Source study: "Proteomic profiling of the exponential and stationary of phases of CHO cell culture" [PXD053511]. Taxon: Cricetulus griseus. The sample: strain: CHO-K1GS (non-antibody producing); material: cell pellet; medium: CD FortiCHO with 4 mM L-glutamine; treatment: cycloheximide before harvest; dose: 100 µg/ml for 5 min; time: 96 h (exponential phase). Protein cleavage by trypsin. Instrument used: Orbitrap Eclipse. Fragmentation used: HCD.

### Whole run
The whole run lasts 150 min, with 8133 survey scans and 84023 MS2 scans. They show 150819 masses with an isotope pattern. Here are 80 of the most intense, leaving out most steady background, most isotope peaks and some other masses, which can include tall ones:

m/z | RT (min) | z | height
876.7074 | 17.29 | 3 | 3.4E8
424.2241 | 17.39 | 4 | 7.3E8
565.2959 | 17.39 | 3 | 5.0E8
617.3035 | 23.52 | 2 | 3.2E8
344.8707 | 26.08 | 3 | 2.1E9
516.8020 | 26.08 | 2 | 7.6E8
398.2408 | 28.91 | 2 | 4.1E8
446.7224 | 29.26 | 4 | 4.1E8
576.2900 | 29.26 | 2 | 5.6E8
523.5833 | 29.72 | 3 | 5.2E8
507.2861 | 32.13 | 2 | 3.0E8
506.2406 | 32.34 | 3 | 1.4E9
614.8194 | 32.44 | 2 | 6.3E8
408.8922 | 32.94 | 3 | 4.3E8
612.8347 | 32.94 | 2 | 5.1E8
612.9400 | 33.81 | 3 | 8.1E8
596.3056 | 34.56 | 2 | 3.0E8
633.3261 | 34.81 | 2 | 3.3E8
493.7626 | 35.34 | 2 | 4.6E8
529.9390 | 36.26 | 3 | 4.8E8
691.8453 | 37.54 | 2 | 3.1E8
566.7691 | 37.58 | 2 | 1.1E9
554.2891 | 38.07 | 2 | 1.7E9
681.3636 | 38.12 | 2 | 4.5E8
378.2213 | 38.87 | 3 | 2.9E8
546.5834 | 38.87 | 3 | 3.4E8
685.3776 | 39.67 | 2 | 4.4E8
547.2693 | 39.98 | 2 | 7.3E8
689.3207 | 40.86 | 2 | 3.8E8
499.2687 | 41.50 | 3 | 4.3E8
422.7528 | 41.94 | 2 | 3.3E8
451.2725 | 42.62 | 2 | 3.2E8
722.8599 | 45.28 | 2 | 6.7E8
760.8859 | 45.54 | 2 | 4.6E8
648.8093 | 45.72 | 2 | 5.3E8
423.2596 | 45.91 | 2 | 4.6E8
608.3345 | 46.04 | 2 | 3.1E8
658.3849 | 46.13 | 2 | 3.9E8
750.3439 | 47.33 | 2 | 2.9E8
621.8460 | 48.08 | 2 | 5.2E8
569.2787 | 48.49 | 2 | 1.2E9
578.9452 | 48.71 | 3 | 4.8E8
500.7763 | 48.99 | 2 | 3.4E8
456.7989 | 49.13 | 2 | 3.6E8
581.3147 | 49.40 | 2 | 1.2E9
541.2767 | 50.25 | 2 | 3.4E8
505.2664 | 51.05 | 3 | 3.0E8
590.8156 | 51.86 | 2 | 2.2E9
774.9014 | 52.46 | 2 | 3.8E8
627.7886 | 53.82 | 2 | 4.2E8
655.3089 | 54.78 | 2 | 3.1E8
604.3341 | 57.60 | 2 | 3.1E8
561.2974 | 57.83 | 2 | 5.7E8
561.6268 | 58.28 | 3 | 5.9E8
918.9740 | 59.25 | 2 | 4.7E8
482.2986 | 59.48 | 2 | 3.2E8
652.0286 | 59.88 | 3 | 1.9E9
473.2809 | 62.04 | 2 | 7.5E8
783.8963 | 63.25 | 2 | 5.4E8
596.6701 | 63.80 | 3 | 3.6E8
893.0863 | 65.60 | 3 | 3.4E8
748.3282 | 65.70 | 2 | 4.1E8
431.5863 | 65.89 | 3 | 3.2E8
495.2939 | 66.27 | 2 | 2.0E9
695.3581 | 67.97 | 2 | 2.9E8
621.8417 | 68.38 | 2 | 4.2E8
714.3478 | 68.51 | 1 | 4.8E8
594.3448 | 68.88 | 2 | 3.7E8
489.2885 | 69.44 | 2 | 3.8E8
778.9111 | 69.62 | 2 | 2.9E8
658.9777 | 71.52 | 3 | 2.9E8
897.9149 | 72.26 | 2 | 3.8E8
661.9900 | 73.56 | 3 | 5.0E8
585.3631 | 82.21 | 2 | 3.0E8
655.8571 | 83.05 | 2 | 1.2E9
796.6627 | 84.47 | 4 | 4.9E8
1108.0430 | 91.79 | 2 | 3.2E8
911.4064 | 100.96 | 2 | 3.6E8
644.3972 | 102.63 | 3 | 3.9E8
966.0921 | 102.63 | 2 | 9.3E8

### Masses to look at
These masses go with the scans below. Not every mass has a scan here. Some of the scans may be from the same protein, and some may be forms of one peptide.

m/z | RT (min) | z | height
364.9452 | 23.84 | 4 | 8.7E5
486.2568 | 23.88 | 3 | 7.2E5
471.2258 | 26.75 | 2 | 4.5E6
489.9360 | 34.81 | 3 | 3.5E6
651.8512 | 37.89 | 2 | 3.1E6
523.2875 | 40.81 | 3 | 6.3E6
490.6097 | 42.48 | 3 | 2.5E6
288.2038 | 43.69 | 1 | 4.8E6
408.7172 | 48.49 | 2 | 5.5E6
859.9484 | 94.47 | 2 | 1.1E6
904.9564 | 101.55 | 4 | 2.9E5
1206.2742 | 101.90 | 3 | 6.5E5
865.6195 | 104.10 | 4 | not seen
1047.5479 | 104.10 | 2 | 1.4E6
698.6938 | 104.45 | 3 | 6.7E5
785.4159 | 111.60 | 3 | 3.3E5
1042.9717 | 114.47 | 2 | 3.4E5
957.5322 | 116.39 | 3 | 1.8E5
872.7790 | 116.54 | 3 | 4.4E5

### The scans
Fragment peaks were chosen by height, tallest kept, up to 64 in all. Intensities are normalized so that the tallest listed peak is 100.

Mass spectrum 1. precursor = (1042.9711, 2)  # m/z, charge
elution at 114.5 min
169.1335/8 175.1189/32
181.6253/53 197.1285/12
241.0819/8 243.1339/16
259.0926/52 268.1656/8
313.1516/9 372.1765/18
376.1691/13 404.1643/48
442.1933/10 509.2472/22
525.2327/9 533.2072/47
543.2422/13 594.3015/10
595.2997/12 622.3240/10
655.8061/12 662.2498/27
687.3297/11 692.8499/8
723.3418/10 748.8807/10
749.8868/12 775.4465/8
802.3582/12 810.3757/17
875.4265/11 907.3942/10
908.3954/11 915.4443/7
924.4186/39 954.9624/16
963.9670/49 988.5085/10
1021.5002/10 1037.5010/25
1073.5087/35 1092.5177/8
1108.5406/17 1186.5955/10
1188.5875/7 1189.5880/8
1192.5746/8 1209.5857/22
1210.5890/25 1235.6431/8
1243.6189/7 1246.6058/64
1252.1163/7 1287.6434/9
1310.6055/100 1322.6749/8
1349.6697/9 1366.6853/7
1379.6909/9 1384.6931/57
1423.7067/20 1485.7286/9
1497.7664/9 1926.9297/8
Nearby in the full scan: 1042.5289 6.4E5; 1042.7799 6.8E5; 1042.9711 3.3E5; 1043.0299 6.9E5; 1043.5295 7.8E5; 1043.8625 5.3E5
Possible peptides: unknown
Some peaks fit a peptide that may have been co-isolated: AALPSHVVTMLDNFPTNLHPMSQLSAAITALNSESNFAR [z=4] - y_1 175.12, y_5 594.30, y_6 723.34, b_8 775.45, y_7 810.38, y_8 924.42, y_9 1037.50, y_10 1108.54, y_11 1209.59, b_12 1235.64, y_12 1322.67

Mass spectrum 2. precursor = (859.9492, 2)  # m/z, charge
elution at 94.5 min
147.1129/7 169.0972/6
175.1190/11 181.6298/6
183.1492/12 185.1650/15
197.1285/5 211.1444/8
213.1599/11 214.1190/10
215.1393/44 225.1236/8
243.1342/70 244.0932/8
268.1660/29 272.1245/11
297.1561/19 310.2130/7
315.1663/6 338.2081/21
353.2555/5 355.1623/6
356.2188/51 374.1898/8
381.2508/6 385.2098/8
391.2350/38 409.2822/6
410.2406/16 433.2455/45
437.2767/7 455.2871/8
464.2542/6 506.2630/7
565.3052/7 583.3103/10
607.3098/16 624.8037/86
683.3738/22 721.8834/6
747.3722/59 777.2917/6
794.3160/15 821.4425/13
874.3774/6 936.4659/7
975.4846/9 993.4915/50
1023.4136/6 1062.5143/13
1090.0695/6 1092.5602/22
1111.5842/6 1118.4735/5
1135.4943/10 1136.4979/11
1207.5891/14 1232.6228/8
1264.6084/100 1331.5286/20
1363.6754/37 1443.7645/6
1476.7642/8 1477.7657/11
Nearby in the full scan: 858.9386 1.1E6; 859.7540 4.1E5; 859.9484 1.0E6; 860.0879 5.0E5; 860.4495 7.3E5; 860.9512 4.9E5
Possible peptides:
1) EILVGDVGDTITDPFK | high, 99%
Source protein: Destrin (Dstn, G3GVX2)
Assigned peaks:
m/z 147.11: y_1
m/z 185.17: internal LV-28
m/z 213.16: internal LV
m/z 215.14: a_2
m/z 225.12: b_2-18
m/z 243.13: b_2
m/z 272.12: internal VGD
m/z 338.21: b_3-18
m/z 356.22: b_3
m/z 385.21: internal LVGD
m/z 391.24: y_3
m/z 437.28: b_4-18
m/z 455.29: b_4
m/z 506.26: y_4
m/z 607.31: y_5
m/z 821.44: y_7
m/z 936.47: y_8
m/z 975.48: y_9-18
m/z 993.49: y_9
m/z 1092.56: y_10
m/z 1207.59: y_11
m/z 1264.61: y_12
m/z 1363.68: y_13
m/z 1476.76: y_14
m/z 1477.77: y_14 M+1
Another precursor seems to contribute: VYC(cam)ENQPMLPIGLSDIPGEAM(ox)VK [z=3] - y_4 464.25, y_7 747.37, b_6 794.32, y_10 1062.51, b_9 1135.49, y_12 1232.62

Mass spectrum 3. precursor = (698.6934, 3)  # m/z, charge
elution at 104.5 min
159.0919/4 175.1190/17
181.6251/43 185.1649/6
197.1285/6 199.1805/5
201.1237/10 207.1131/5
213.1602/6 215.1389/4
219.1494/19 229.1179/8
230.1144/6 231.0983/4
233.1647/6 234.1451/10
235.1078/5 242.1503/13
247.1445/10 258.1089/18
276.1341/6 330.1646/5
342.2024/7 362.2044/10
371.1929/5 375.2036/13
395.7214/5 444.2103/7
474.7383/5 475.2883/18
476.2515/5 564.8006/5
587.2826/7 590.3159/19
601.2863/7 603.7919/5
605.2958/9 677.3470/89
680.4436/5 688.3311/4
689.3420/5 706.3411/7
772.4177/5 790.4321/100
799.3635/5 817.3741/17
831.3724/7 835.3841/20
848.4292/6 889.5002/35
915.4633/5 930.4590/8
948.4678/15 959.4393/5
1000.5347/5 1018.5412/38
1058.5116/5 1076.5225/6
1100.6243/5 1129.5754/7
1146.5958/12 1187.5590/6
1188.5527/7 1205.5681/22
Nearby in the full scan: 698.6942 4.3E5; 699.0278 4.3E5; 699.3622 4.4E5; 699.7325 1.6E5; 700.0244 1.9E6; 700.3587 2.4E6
Possible peptides:
1) VFQTETELQEVISDLQSK | high, 99%
Source protein: DNA repair protein RAD50 (Rad50, A0A9J7GEE0)
Assigned peaks:
m/z 185.16: internal VI-28
m/z 201.12: internal IS
m/z 213.16: internal VI
m/z 219.15: a_2
m/z 229.12: internal EV
m/z 230.11: internal QT
m/z 231.10: internal TE
m/z 234.15: y_2
m/z 242.15: internal LQ
m/z 247.14: b_2
m/z 258.11: internal QE
m/z 276.13: internal FQ
m/z 342.20: internal EVI
m/z 362.20: y_3
m/z 371.19: internal ELQ
m/z 375.20: b_3
m/z 395.72: y_7(2+)
m/z 444.21: internal SDLQ
m/z 475.29: y_4
m/z 476.25: b_4
m/z 564.80: y_10-18(2+)
m/z 587.28: b_5-18
m/z 590.32: y_5
m/z 605.30: b_5
m/z 677.35: y_6
m/z 688.33: b_6-18
m/z 706.34: b_6
m/z 772.42: y_7-18
m/z 790.43: y_7
m/z 817.37: b_7-18
m/z 835.38: b_7
m/z 889.50: y_8
m/z 915.46: y_16-18(2+)
m/z 930.46: b_8-18
m/z 948.47: b_8
m/z 1000.53: y_9-18
m/z 1018.54: y_9
m/z 1058.51: b_9-18
m/z 1076.52: b_9
m/z 1129.58: y_10-17
m/z 1146.60: y_10
m/z 1187.56: b_10-18
m/z 1188.55: b_10-17
m/z 1205.57: b_10

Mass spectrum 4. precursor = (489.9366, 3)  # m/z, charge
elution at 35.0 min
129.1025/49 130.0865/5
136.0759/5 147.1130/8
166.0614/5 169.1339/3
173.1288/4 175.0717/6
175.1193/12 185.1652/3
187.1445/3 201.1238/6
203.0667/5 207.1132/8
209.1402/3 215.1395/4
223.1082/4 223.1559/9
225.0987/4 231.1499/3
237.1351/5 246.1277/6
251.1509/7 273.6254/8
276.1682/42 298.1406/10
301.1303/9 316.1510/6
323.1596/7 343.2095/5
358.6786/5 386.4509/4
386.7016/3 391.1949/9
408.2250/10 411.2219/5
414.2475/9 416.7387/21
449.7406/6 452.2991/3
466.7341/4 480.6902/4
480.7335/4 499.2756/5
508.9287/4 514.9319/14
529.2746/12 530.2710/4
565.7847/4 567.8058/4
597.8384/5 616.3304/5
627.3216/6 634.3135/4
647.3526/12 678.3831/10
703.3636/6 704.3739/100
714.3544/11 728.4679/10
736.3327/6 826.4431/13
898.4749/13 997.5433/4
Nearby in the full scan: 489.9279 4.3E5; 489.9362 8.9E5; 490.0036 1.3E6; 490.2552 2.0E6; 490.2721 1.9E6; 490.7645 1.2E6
Possible peptides:
1) RPVVTTGDLDAPAR | fairly high, 90%
Source protein: Microtubule-associated protein 1S (H671_1g2639, A0A061IMC6)
Assigned peaks:
m/z 175.12: y_1
m/z 237.14: b_2-17
m/z 343.21: y_3
m/z 414.25: y_4
m/z 452.30: b_4
m/z 529.27: y_5
m/z 826.44: b_8
Another precursor seems to contribute: DSLVHSSPHVALSHVDTR [z=4] - b_2 203.07, y_2 276.17, b_3 316.15, y_3 391.19, y_5 627.32, y_6 714.35, y_8 898.47, y_9 997.54

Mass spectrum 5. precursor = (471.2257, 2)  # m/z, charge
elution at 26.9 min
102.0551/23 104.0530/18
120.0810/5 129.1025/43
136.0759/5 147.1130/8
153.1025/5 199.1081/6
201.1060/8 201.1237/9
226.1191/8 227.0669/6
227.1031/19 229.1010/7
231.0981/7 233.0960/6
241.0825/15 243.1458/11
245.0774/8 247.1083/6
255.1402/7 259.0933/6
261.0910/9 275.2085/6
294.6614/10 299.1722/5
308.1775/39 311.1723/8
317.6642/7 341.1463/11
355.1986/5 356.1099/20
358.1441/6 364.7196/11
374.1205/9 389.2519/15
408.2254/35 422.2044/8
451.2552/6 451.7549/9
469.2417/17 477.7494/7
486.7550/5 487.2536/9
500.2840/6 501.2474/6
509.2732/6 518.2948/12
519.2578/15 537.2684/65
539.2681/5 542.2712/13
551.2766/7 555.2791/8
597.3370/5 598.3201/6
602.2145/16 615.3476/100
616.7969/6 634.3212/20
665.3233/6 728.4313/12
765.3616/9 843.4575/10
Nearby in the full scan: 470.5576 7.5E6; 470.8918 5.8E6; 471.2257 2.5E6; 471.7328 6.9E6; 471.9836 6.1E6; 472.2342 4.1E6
Possible peptides: no reliable match
Some peaks fit a peptide that may have been co-isolated: EAKPEPMEEDLPENKK [z=4] - y_1 147.11, y_2 275.21, y_3 389.25, y_4 518.29, b_5 555.28, y_5 615.35, y_6 728.43, y_7 843.46

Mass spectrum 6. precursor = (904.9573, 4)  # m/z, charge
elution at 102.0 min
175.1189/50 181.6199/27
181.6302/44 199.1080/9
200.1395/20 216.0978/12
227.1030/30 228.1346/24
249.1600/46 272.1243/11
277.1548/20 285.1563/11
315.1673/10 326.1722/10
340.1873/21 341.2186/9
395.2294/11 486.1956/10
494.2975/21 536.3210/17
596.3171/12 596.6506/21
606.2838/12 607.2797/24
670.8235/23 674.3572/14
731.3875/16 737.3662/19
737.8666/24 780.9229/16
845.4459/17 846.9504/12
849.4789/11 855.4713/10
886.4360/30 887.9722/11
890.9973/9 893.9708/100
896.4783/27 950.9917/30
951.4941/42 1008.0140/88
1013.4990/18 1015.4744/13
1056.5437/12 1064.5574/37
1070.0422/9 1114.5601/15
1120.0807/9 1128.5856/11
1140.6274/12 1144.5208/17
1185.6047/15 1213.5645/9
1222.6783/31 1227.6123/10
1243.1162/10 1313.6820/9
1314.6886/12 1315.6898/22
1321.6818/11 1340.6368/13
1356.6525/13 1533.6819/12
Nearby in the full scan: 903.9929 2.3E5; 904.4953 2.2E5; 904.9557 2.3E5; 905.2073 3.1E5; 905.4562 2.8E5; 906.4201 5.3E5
Possible peptides:
1) YLPEIMNDGLTNQINNPEVEVDITRPDTFIR | fairly high, 90%
Source protein: Glypican 6 (Gpc6, A0A8C2M473)
Assigned peaks:
m/z 175.12: y_1
m/z 199.11: internal PE-28
m/z 200.14: internal IN-28
m/z 216.10: internal TN
m/z 227.10: internal PE
m/z 228.13: internal IN
m/z 249.16: a_2
m/z 277.15: b_2
m/z 326.17: internal PEV
m/z 340.19: internal LPE
m/z 536.32: y_4
m/z 596.32: y_15(3+)
m/z 596.65: y_15(3+) M+1
m/z 731.39: y_12(2+)
m/z 780.92: y_13(2+)
m/z 845.45: y_14(2+)
m/z 893.97: y_15(2+)
m/z 950.99: y_16(2+)
m/z 951.49: y_16(2+) M+1
m/z 1008.01: y_17(2+)
m/z 1064.56: y_18(2+)
m/z 1120.08: y_19-17(2+)
m/z 1128.59: y_19(2+)
m/z 1185.60: y_20(2+)
m/z 1227.61: y_21-17(2+)
m/z 1315.69: y_11-17

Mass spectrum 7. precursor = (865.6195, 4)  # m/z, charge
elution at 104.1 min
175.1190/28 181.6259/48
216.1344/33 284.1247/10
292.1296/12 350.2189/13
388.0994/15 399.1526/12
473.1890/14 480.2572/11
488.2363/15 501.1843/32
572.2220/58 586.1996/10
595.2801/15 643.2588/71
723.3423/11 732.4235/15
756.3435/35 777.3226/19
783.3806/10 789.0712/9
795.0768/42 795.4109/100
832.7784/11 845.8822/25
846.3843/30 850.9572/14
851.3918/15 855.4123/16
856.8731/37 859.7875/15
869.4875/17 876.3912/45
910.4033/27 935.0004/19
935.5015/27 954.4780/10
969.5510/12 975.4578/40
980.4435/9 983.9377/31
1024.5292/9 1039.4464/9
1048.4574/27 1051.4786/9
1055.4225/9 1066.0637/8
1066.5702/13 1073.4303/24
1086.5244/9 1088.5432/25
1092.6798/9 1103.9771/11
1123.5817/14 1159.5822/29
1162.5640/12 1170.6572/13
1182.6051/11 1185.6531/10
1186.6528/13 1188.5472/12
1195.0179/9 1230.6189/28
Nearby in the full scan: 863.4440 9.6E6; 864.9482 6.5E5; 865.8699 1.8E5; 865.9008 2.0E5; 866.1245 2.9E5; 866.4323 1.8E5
Possible peptides:
1) LSGTEPDDEEYQEFEEMLEHAEGAQDFASR | fairly high, 90%
Source protein: Clathrin heavy chain (I79_010729, G3HJ89)
Assigned peaks:
m/z 175.12: y_1
m/z 480.26: y_4
m/z 488.24: b_5
m/z 586.20: internal PDDEE
m/z 595.28: y_5
m/z 723.34: y_6
m/z 845.88: y_15(2+)
m/z 846.38: y_15(2+) M+1
m/z 851.39: y_8
m/z 910.40: y_16(2+)
m/z 980.44: y_9
m/z 983.94: y_17(2+)
m/z 1039.45: y_18-18(2+)
m/z 1048.46: y_18(2+)
m/z 1051.48: y_10
m/z 1055.42: b_10-18
m/z 1073.43: b_10
m/z 1103.98: y_19-17(2+)
m/z 1188.55: y_11

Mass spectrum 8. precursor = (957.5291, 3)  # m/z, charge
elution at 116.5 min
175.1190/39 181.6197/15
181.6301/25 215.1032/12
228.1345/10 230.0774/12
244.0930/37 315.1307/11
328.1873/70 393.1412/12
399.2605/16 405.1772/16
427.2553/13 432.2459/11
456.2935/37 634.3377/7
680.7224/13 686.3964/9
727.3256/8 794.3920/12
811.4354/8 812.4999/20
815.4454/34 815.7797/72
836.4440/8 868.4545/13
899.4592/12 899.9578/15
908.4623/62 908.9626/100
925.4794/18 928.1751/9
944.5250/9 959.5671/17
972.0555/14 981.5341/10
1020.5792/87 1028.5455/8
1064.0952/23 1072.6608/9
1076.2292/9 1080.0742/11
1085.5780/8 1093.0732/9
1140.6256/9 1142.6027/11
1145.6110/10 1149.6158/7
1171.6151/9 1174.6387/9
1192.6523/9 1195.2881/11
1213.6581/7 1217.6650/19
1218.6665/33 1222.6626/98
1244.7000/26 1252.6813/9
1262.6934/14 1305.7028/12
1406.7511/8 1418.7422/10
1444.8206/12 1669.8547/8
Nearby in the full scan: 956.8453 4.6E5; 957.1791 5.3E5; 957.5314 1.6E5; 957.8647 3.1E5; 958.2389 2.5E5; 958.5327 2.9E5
Possible peptides:
1) VDLVPGYSPPGPGVLAVSALLGHGLDELK | fairly high, 90%
Source protein: Putative GTP-binding protein 6 (Gtpbp6, A0A9J7GRM4)
Assigned peaks:
m/z 215.10: b_2
m/z 328.19: b_3
m/z 399.26: a_4
m/z 405.18: internal PGYS
m/z 427.26: b_4
m/z 811.44: y_7
m/z 868.45: y_8
m/z 972.06: y_20(2+)
m/z 981.53: y_9
m/z 1020.58: y_21(2+)
m/z 1064.10: y_22(2+)
m/z 1213.66: y_25-18(2+)
m/z 1222.66: y_25(2+)
m/z 1252.68: y_12

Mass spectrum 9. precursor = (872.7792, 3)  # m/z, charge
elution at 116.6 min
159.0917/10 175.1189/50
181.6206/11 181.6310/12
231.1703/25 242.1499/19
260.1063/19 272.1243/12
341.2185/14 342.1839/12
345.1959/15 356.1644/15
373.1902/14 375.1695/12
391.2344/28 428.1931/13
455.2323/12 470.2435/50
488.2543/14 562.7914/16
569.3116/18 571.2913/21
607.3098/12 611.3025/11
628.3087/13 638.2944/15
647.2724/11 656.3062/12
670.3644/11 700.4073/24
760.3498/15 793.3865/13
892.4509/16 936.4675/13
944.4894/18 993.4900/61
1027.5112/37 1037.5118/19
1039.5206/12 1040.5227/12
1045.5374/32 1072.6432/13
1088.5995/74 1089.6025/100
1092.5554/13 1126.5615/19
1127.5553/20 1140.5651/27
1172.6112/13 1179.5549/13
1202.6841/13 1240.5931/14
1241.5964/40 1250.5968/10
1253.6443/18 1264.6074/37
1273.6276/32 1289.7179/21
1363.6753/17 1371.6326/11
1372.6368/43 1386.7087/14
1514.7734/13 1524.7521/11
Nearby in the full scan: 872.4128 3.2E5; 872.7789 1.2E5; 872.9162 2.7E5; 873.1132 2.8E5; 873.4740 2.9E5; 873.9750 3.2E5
Possible peptides:
1) C(pyrocam)IVVEEGKEILVGDVGDTITDPFK | low, 40%
Source protein: Destrin (Dstn, G3GVX2), if the peptide is right
Assigned peaks:
m/z 272.12: internal VGD
m/z 356.16: b_3
m/z 391.23: y_3
m/z 455.23: b_4
m/z 488.25: y_4-18
m/z 607.31: y_5
m/z 936.47: y_8
m/z 993.49: y_9
m/z 1092.56: y_10
m/z 1140.57: b_10
m/z 1253.64: b_11
m/z 1264.61: y_12
m/z 1363.68: y_13
m/z 1524.75: b_14

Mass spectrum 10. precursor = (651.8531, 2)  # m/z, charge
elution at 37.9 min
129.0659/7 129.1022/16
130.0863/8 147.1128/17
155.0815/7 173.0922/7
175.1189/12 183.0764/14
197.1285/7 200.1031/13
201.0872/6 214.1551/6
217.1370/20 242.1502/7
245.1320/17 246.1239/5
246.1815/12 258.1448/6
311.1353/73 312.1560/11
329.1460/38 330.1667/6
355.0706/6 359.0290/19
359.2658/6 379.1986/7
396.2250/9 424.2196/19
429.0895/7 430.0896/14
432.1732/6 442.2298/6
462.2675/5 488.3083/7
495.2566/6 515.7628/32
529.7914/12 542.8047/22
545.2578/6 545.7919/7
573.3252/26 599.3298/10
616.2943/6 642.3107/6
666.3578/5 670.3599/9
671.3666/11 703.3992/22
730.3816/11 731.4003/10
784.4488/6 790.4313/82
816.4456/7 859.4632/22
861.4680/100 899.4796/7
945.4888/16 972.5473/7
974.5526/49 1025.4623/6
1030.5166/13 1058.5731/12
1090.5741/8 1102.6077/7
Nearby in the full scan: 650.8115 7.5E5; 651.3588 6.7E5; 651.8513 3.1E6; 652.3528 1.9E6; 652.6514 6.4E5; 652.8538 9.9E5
Possible peptides:
1) EAQLASSQEIVK | high, 99%
Source protein: DNA repair protein RAD50 (Rad50, A0A9J7GEE0)
Assigned peaks:
m/z 129.10: y_1-18
m/z 130.09: y_1-17
m/z 147.11: y_1
m/z 173.09: a_2
m/z 183.08: b_2-18
m/z 200.10: internal AQ
m/z 201.09: b_2
m/z 214.16: internal QL-28
m/z 242.15: internal QL
m/z 246.18: y_2
m/z 311.14: b_3-18
m/z 329.15: b_3
m/z 359.27: y_3
m/z 424.22: b_4-18
m/z 432.17: internal SSQE
m/z 442.23: b_4
m/z 488.31: y_4
m/z 495.26: b_5-18
m/z 542.80: y_10-18(2+)
m/z 703.40: y_6
m/z 790.43: y_7
m/z 861.47: y_8
m/z 974.55: y_9
m/z 1102.61: y_10

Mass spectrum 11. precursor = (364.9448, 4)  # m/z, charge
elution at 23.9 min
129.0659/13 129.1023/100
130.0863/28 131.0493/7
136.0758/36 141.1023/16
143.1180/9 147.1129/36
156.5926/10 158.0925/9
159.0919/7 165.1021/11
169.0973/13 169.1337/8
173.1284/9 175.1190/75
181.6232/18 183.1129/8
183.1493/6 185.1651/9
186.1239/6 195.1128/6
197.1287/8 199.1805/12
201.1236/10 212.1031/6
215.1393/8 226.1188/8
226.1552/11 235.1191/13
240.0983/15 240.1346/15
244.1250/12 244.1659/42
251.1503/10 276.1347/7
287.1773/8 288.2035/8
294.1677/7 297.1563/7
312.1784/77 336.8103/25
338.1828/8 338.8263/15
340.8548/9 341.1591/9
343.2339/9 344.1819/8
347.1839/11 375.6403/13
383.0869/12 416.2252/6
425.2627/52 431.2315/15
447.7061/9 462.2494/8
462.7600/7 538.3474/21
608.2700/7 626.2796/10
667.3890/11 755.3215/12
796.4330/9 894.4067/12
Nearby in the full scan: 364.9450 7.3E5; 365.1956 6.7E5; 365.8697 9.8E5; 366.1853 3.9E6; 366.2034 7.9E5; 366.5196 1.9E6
Possible peptides:
1) FQQEKEELIHR | high, 99%
Source protein: DNA repair protein RAD50 (Rad50, A0A9J7GEE0)
Assigned peaks:
m/z 156.59: y_2(2+)
m/z 158.09: y_1-17
m/z 175.12: y_1
m/z 276.13: b_2
m/z 294.17: y_2-18
m/z 312.18: y_2
m/z 425.26: y_3
m/z 538.35: y_4
m/z 667.39: y_5
m/z 796.43: y_6

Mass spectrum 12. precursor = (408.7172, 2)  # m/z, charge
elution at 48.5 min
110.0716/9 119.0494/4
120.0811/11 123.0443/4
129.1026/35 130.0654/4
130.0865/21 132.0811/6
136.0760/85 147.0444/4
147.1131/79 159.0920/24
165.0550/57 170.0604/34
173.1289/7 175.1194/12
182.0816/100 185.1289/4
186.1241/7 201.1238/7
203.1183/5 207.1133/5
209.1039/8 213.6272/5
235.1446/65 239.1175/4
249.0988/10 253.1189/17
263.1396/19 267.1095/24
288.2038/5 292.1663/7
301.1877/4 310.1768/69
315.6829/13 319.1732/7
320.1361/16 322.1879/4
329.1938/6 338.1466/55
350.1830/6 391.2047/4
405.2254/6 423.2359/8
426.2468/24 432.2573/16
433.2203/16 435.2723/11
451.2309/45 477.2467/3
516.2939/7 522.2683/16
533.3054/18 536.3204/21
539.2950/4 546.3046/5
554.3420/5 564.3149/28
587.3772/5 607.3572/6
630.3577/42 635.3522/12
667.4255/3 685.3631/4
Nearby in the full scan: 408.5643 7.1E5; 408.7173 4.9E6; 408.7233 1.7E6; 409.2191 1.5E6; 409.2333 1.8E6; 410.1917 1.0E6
Possible peptides: no confident match

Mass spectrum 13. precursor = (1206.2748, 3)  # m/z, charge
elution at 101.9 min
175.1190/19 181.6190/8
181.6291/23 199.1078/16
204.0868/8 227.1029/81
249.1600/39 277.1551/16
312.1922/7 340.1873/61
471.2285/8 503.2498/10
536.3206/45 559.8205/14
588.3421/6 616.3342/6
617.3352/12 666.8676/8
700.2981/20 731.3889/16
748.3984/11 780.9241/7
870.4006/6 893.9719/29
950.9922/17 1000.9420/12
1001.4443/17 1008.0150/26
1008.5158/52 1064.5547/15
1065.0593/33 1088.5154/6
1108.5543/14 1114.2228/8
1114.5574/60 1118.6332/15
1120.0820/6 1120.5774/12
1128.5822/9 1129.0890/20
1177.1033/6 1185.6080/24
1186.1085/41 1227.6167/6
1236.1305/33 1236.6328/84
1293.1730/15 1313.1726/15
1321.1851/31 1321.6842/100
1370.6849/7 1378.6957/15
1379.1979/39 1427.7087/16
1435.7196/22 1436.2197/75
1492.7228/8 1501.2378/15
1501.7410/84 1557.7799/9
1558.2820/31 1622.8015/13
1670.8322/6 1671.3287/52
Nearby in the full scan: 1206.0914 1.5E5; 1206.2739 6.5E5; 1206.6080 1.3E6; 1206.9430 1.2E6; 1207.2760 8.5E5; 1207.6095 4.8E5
The same neutral mass as scan 6, in a different charge state and at about the same time. Recurring here: scan 6's y_12(2+), y_13(2+), y_15(2+), y_16(2+), y_17(2+), y_18(2+), y_19(2+) and y_20(2+).
Possible peptides:
1) YLPEIMNDGLTNQINNPEVEVDITRPDTFIR | high, 99%
Source protein: Glypican 6 (Gpc6, A0A8C2M473)
Assigned peaks:
m/z 175.12: y_1
m/z 249.16: a_2
m/z 277.16: b_2
m/z 340.19: internal LPE
m/z 471.23: internal PEIM
m/z 503.25: b_4
m/z 536.32: y_4
m/z 559.82: y_9(2+)
m/z 588.34: a_5
m/z 616.33: b_5
m/z 617.34: y_10(2+)
m/z 666.87: y_11(2+)
m/z 700.30: internal PEIMND
m/z 731.39: y_12(2+)
m/z 748.40: y_6
m/z 780.92: y_13(2+)
m/z 893.97: y_15(2+)
m/z 950.99: y_16(2+)
m/z 1008.02: y_17(2+)
m/z 1008.52: y_17(2+) M+1
m/z 1064.55: y_18(2+)
m/z 1065.06: y_18(2+) M+1
m/z 1114.22: y_29(3+)
m/z 1118.63: y_9
m/z 1120.08: y_19-17(2+)
m/z 1120.58: y_19-17(2+) M+1
m/z 1128.58: y_19(2+)
m/z 1129.09: y_19(2+) M+1
m/z 1177.10: y_20-17(2+)
m/z 1185.61: y_20(2+)
m/z 1186.11: y_20(2+) M+1
m/z 1227.62: y_21-17(2+)
m/z 1236.13: y_21(2+)
m/z 1236.63: y_21(2+) M+1
m/z 1321.19: y_23(2+)
m/z 1378.70: y_24(2+)
m/z 1379.20: y_24(2+) M+1
m/z 1435.72: y_25(2+)
m/z 1492.72: y_26-17(2+)
m/z 1501.24: y_26(2+)
m/z 1557.78: y_27(2+)
m/z 1670.83: y_29(2+)

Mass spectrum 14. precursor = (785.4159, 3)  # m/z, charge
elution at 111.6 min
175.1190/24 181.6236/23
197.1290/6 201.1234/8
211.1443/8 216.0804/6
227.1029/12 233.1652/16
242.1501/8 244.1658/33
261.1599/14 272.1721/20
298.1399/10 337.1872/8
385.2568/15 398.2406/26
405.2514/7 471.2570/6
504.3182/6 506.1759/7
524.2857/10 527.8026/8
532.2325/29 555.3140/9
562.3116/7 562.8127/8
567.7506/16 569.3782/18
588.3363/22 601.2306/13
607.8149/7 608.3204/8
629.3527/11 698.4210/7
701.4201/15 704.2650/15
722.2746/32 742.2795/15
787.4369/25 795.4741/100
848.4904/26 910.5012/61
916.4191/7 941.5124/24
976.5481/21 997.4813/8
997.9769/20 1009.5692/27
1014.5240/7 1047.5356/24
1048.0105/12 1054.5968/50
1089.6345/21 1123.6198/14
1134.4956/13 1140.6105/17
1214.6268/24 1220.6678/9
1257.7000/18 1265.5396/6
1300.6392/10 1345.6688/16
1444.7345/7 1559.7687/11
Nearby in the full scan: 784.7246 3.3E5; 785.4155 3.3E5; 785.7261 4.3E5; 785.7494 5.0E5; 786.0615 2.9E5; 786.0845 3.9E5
Possible peptides:
1) VPPPLPDAPGIC(cam)MVDPEALLPR | fairly high, 95%
Source protein: Microtubule-associated protein 1S (H671_1g2639, A0A061IMC6)
Assigned peaks:
m/z 175.12: y_1
m/z 197.13: b_2
m/z 211.14: internal PL
m/z 227.10: internal PE
m/z 272.17: y_2
m/z 298.14: internal PEA
m/z 385.26: y_3
m/z 398.24: y_7(2+)
m/z 405.25: internal PPPL
m/z 504.32: b_5
m/z 506.18: internal C(cam)MVD
m/z 569.38: y_5
m/z 698.42: y_6
m/z 787.44: b_8
m/z 795.47: y_7
m/z 910.50: y_8
m/z 941.51: b_10
m/z 1009.57: y_9
m/z 1054.60: b_11
m/z 1140.61: y_10
m/z 1214.63: b_12
m/z 1300.64: y_11
m/z 1345.67: b_13
m/z 1444.73: b_14
m/z 1559.77: b_15
Another precursor seems to contribute: VAMQDATAQM(ox)AMLQFISSGLPK [z=3] - y_2 244.17, y_6 588.34, y_7 701.42, y_8 848.49, b_9 916.42, y_9 976.55, y_10 1089.63, b_11 1134.50, y_11 1220.67, b_12 1265.54

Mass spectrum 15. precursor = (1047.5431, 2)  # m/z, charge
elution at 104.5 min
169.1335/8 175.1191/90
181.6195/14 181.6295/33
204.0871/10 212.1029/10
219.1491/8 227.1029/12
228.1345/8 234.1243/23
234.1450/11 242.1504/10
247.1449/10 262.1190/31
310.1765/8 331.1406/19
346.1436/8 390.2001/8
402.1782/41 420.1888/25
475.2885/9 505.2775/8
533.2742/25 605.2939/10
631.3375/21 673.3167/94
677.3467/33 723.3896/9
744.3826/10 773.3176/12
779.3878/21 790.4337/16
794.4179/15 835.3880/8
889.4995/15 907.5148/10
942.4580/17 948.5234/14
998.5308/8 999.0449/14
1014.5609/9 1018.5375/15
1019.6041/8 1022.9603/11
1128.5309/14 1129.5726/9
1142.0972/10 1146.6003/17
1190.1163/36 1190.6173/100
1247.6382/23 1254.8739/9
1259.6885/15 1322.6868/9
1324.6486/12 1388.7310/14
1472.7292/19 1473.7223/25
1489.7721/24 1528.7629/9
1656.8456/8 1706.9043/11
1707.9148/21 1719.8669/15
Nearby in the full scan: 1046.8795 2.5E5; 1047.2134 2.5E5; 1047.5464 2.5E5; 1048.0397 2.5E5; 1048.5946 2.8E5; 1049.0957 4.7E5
Same neutral mass as scan 3, in a different charge state and at about the same time. Recurring here: that scan's b_7, y_2, y_4, y_6, y_7, y_8, y_9 and y_10.
Possible peptides:
1) VFQTETELQEVISDLQSK | fairly high, 90%
Source protein: DNA repair protein RAD50 (Rad50, A0A9J7GEE0)
Assigned peaks:
m/z 219.15: a_2
m/z 234.15: y_2
m/z 247.14: b_2
m/z 475.29: y_4
m/z 605.29: b_5
m/z 677.35: y_6
m/z 790.43: y_7
m/z 835.39: b_7
m/z 889.50: y_8
m/z 1018.54: y_9
m/z 1129.57: y_10-17
m/z 1146.60: y_10
m/z 1259.69: y_11
m/z 1388.73: y_12
m/z 1489.77: y_13
m/z 1719.87: y_15

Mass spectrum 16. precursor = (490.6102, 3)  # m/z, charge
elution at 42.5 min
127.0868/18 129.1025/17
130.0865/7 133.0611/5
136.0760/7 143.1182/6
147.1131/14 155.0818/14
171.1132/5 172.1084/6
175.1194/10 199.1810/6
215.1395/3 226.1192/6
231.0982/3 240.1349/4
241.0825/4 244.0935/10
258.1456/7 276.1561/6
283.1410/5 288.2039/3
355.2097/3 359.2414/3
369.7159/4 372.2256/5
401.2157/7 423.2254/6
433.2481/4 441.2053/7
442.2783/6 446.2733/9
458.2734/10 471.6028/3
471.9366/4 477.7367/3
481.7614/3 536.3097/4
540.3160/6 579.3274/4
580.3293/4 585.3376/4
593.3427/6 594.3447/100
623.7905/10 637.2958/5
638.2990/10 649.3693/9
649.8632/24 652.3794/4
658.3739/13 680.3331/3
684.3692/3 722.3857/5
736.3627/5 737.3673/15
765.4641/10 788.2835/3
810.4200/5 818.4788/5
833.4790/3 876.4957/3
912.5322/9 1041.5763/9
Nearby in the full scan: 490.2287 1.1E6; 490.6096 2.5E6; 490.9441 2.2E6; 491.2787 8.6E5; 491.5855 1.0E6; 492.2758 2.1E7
Possible peptides:
1) GPQPTRPTVLFEK | high, 99%
Source protein: Microtubule-associated protein 1S (H671_1g2639, A0A061IMC6)
Assigned peaks:
m/z 127.09: a_2
m/z 129.10: y_1-18
m/z 130.09: y_1-17
m/z 147.11: y_1
m/z 155.08: b_2
m/z 226.12: internal PQ
m/z 258.15: y_2-18
m/z 276.16: y_2
m/z 283.14: b_3
m/z 355.21: internal PTR
m/z 423.23: y_3
m/z 471.60: y_12(3+)
m/z 471.94: y_12(3+) M+1
m/z 536.31: y_4
m/z 585.34: y_10-18(2+)
m/z 594.34: y_10(2+)
m/z 649.37: y_11-18(2+)
m/z 649.86: y_11-17(2+)
m/z 652.38: internal PTRPTV
m/z 658.37: y_11(2+)
m/z 833.48: y_7

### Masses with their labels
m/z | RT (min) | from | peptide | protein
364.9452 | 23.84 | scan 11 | FQQEKEELIHR | Rad50
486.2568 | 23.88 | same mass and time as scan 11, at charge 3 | FQQEKEELIHR | Rad50
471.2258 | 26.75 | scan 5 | unknown | -
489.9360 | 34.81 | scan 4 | RPVVTTGDLDAPAR | Microtubule-associated protein 1S (A0A061IMC6)
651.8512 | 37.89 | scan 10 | EAQLASSQEIVK | Rad50
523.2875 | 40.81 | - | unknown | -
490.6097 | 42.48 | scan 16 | GPQPTRPTVLFEK | Microtubule-associated protein 1S (A0A061IMC6)
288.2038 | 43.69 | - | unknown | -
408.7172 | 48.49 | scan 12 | unknown | -
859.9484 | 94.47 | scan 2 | EILVGDVGDTITDPFK | Dstn
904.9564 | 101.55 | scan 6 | YLPEIMNDGLTNQINNPEVEVDITRPDTFIR | Gpc6
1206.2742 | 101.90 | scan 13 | YLPEIMNDGLTNQINNPEVEVDITRPDTFIR | Gpc6
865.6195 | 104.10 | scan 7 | LSGTEPDDEEYQEFEEMLEHAEGAQDFASR | Clathrin heavy chain (G3HJ89)
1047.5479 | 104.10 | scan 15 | VFQTETELQEVISDLQSK | Rad50
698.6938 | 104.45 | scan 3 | VFQTETELQEVISDLQSK | Rad50
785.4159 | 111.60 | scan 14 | VPPPLPDAPGIC(cam)MVDPEALLPR | Microtubule-associated protein 1S (A0A061IMC6)
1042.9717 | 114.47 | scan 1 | unknown | -
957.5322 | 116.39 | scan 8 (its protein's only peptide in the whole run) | VDLVPGYSPPGPGVLAVSALLGHGLDELK | Gtpbp6 (rests on one peptide)
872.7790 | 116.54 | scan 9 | C(pyrocam)IVVEEGKEILVGDVGDTITDPFK (only a guess) | Dstn, if the peptide is right

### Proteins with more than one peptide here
- Scans 3, 10, 11 and 15: 3 peptides of DNA repair protein RAD50 (Rad50, A0A9J7GEE0). These scans cover residues 231-242, 687-704 and 922-932 of its 1312 residues.
- Scans 4, 14 and 16: 3 peptides of Microtubule-associated protein 1S (H671_1g2639, A0A061IMC6). These scans cover residues 386-398, 464-477 and 766-787 of its 996 residues.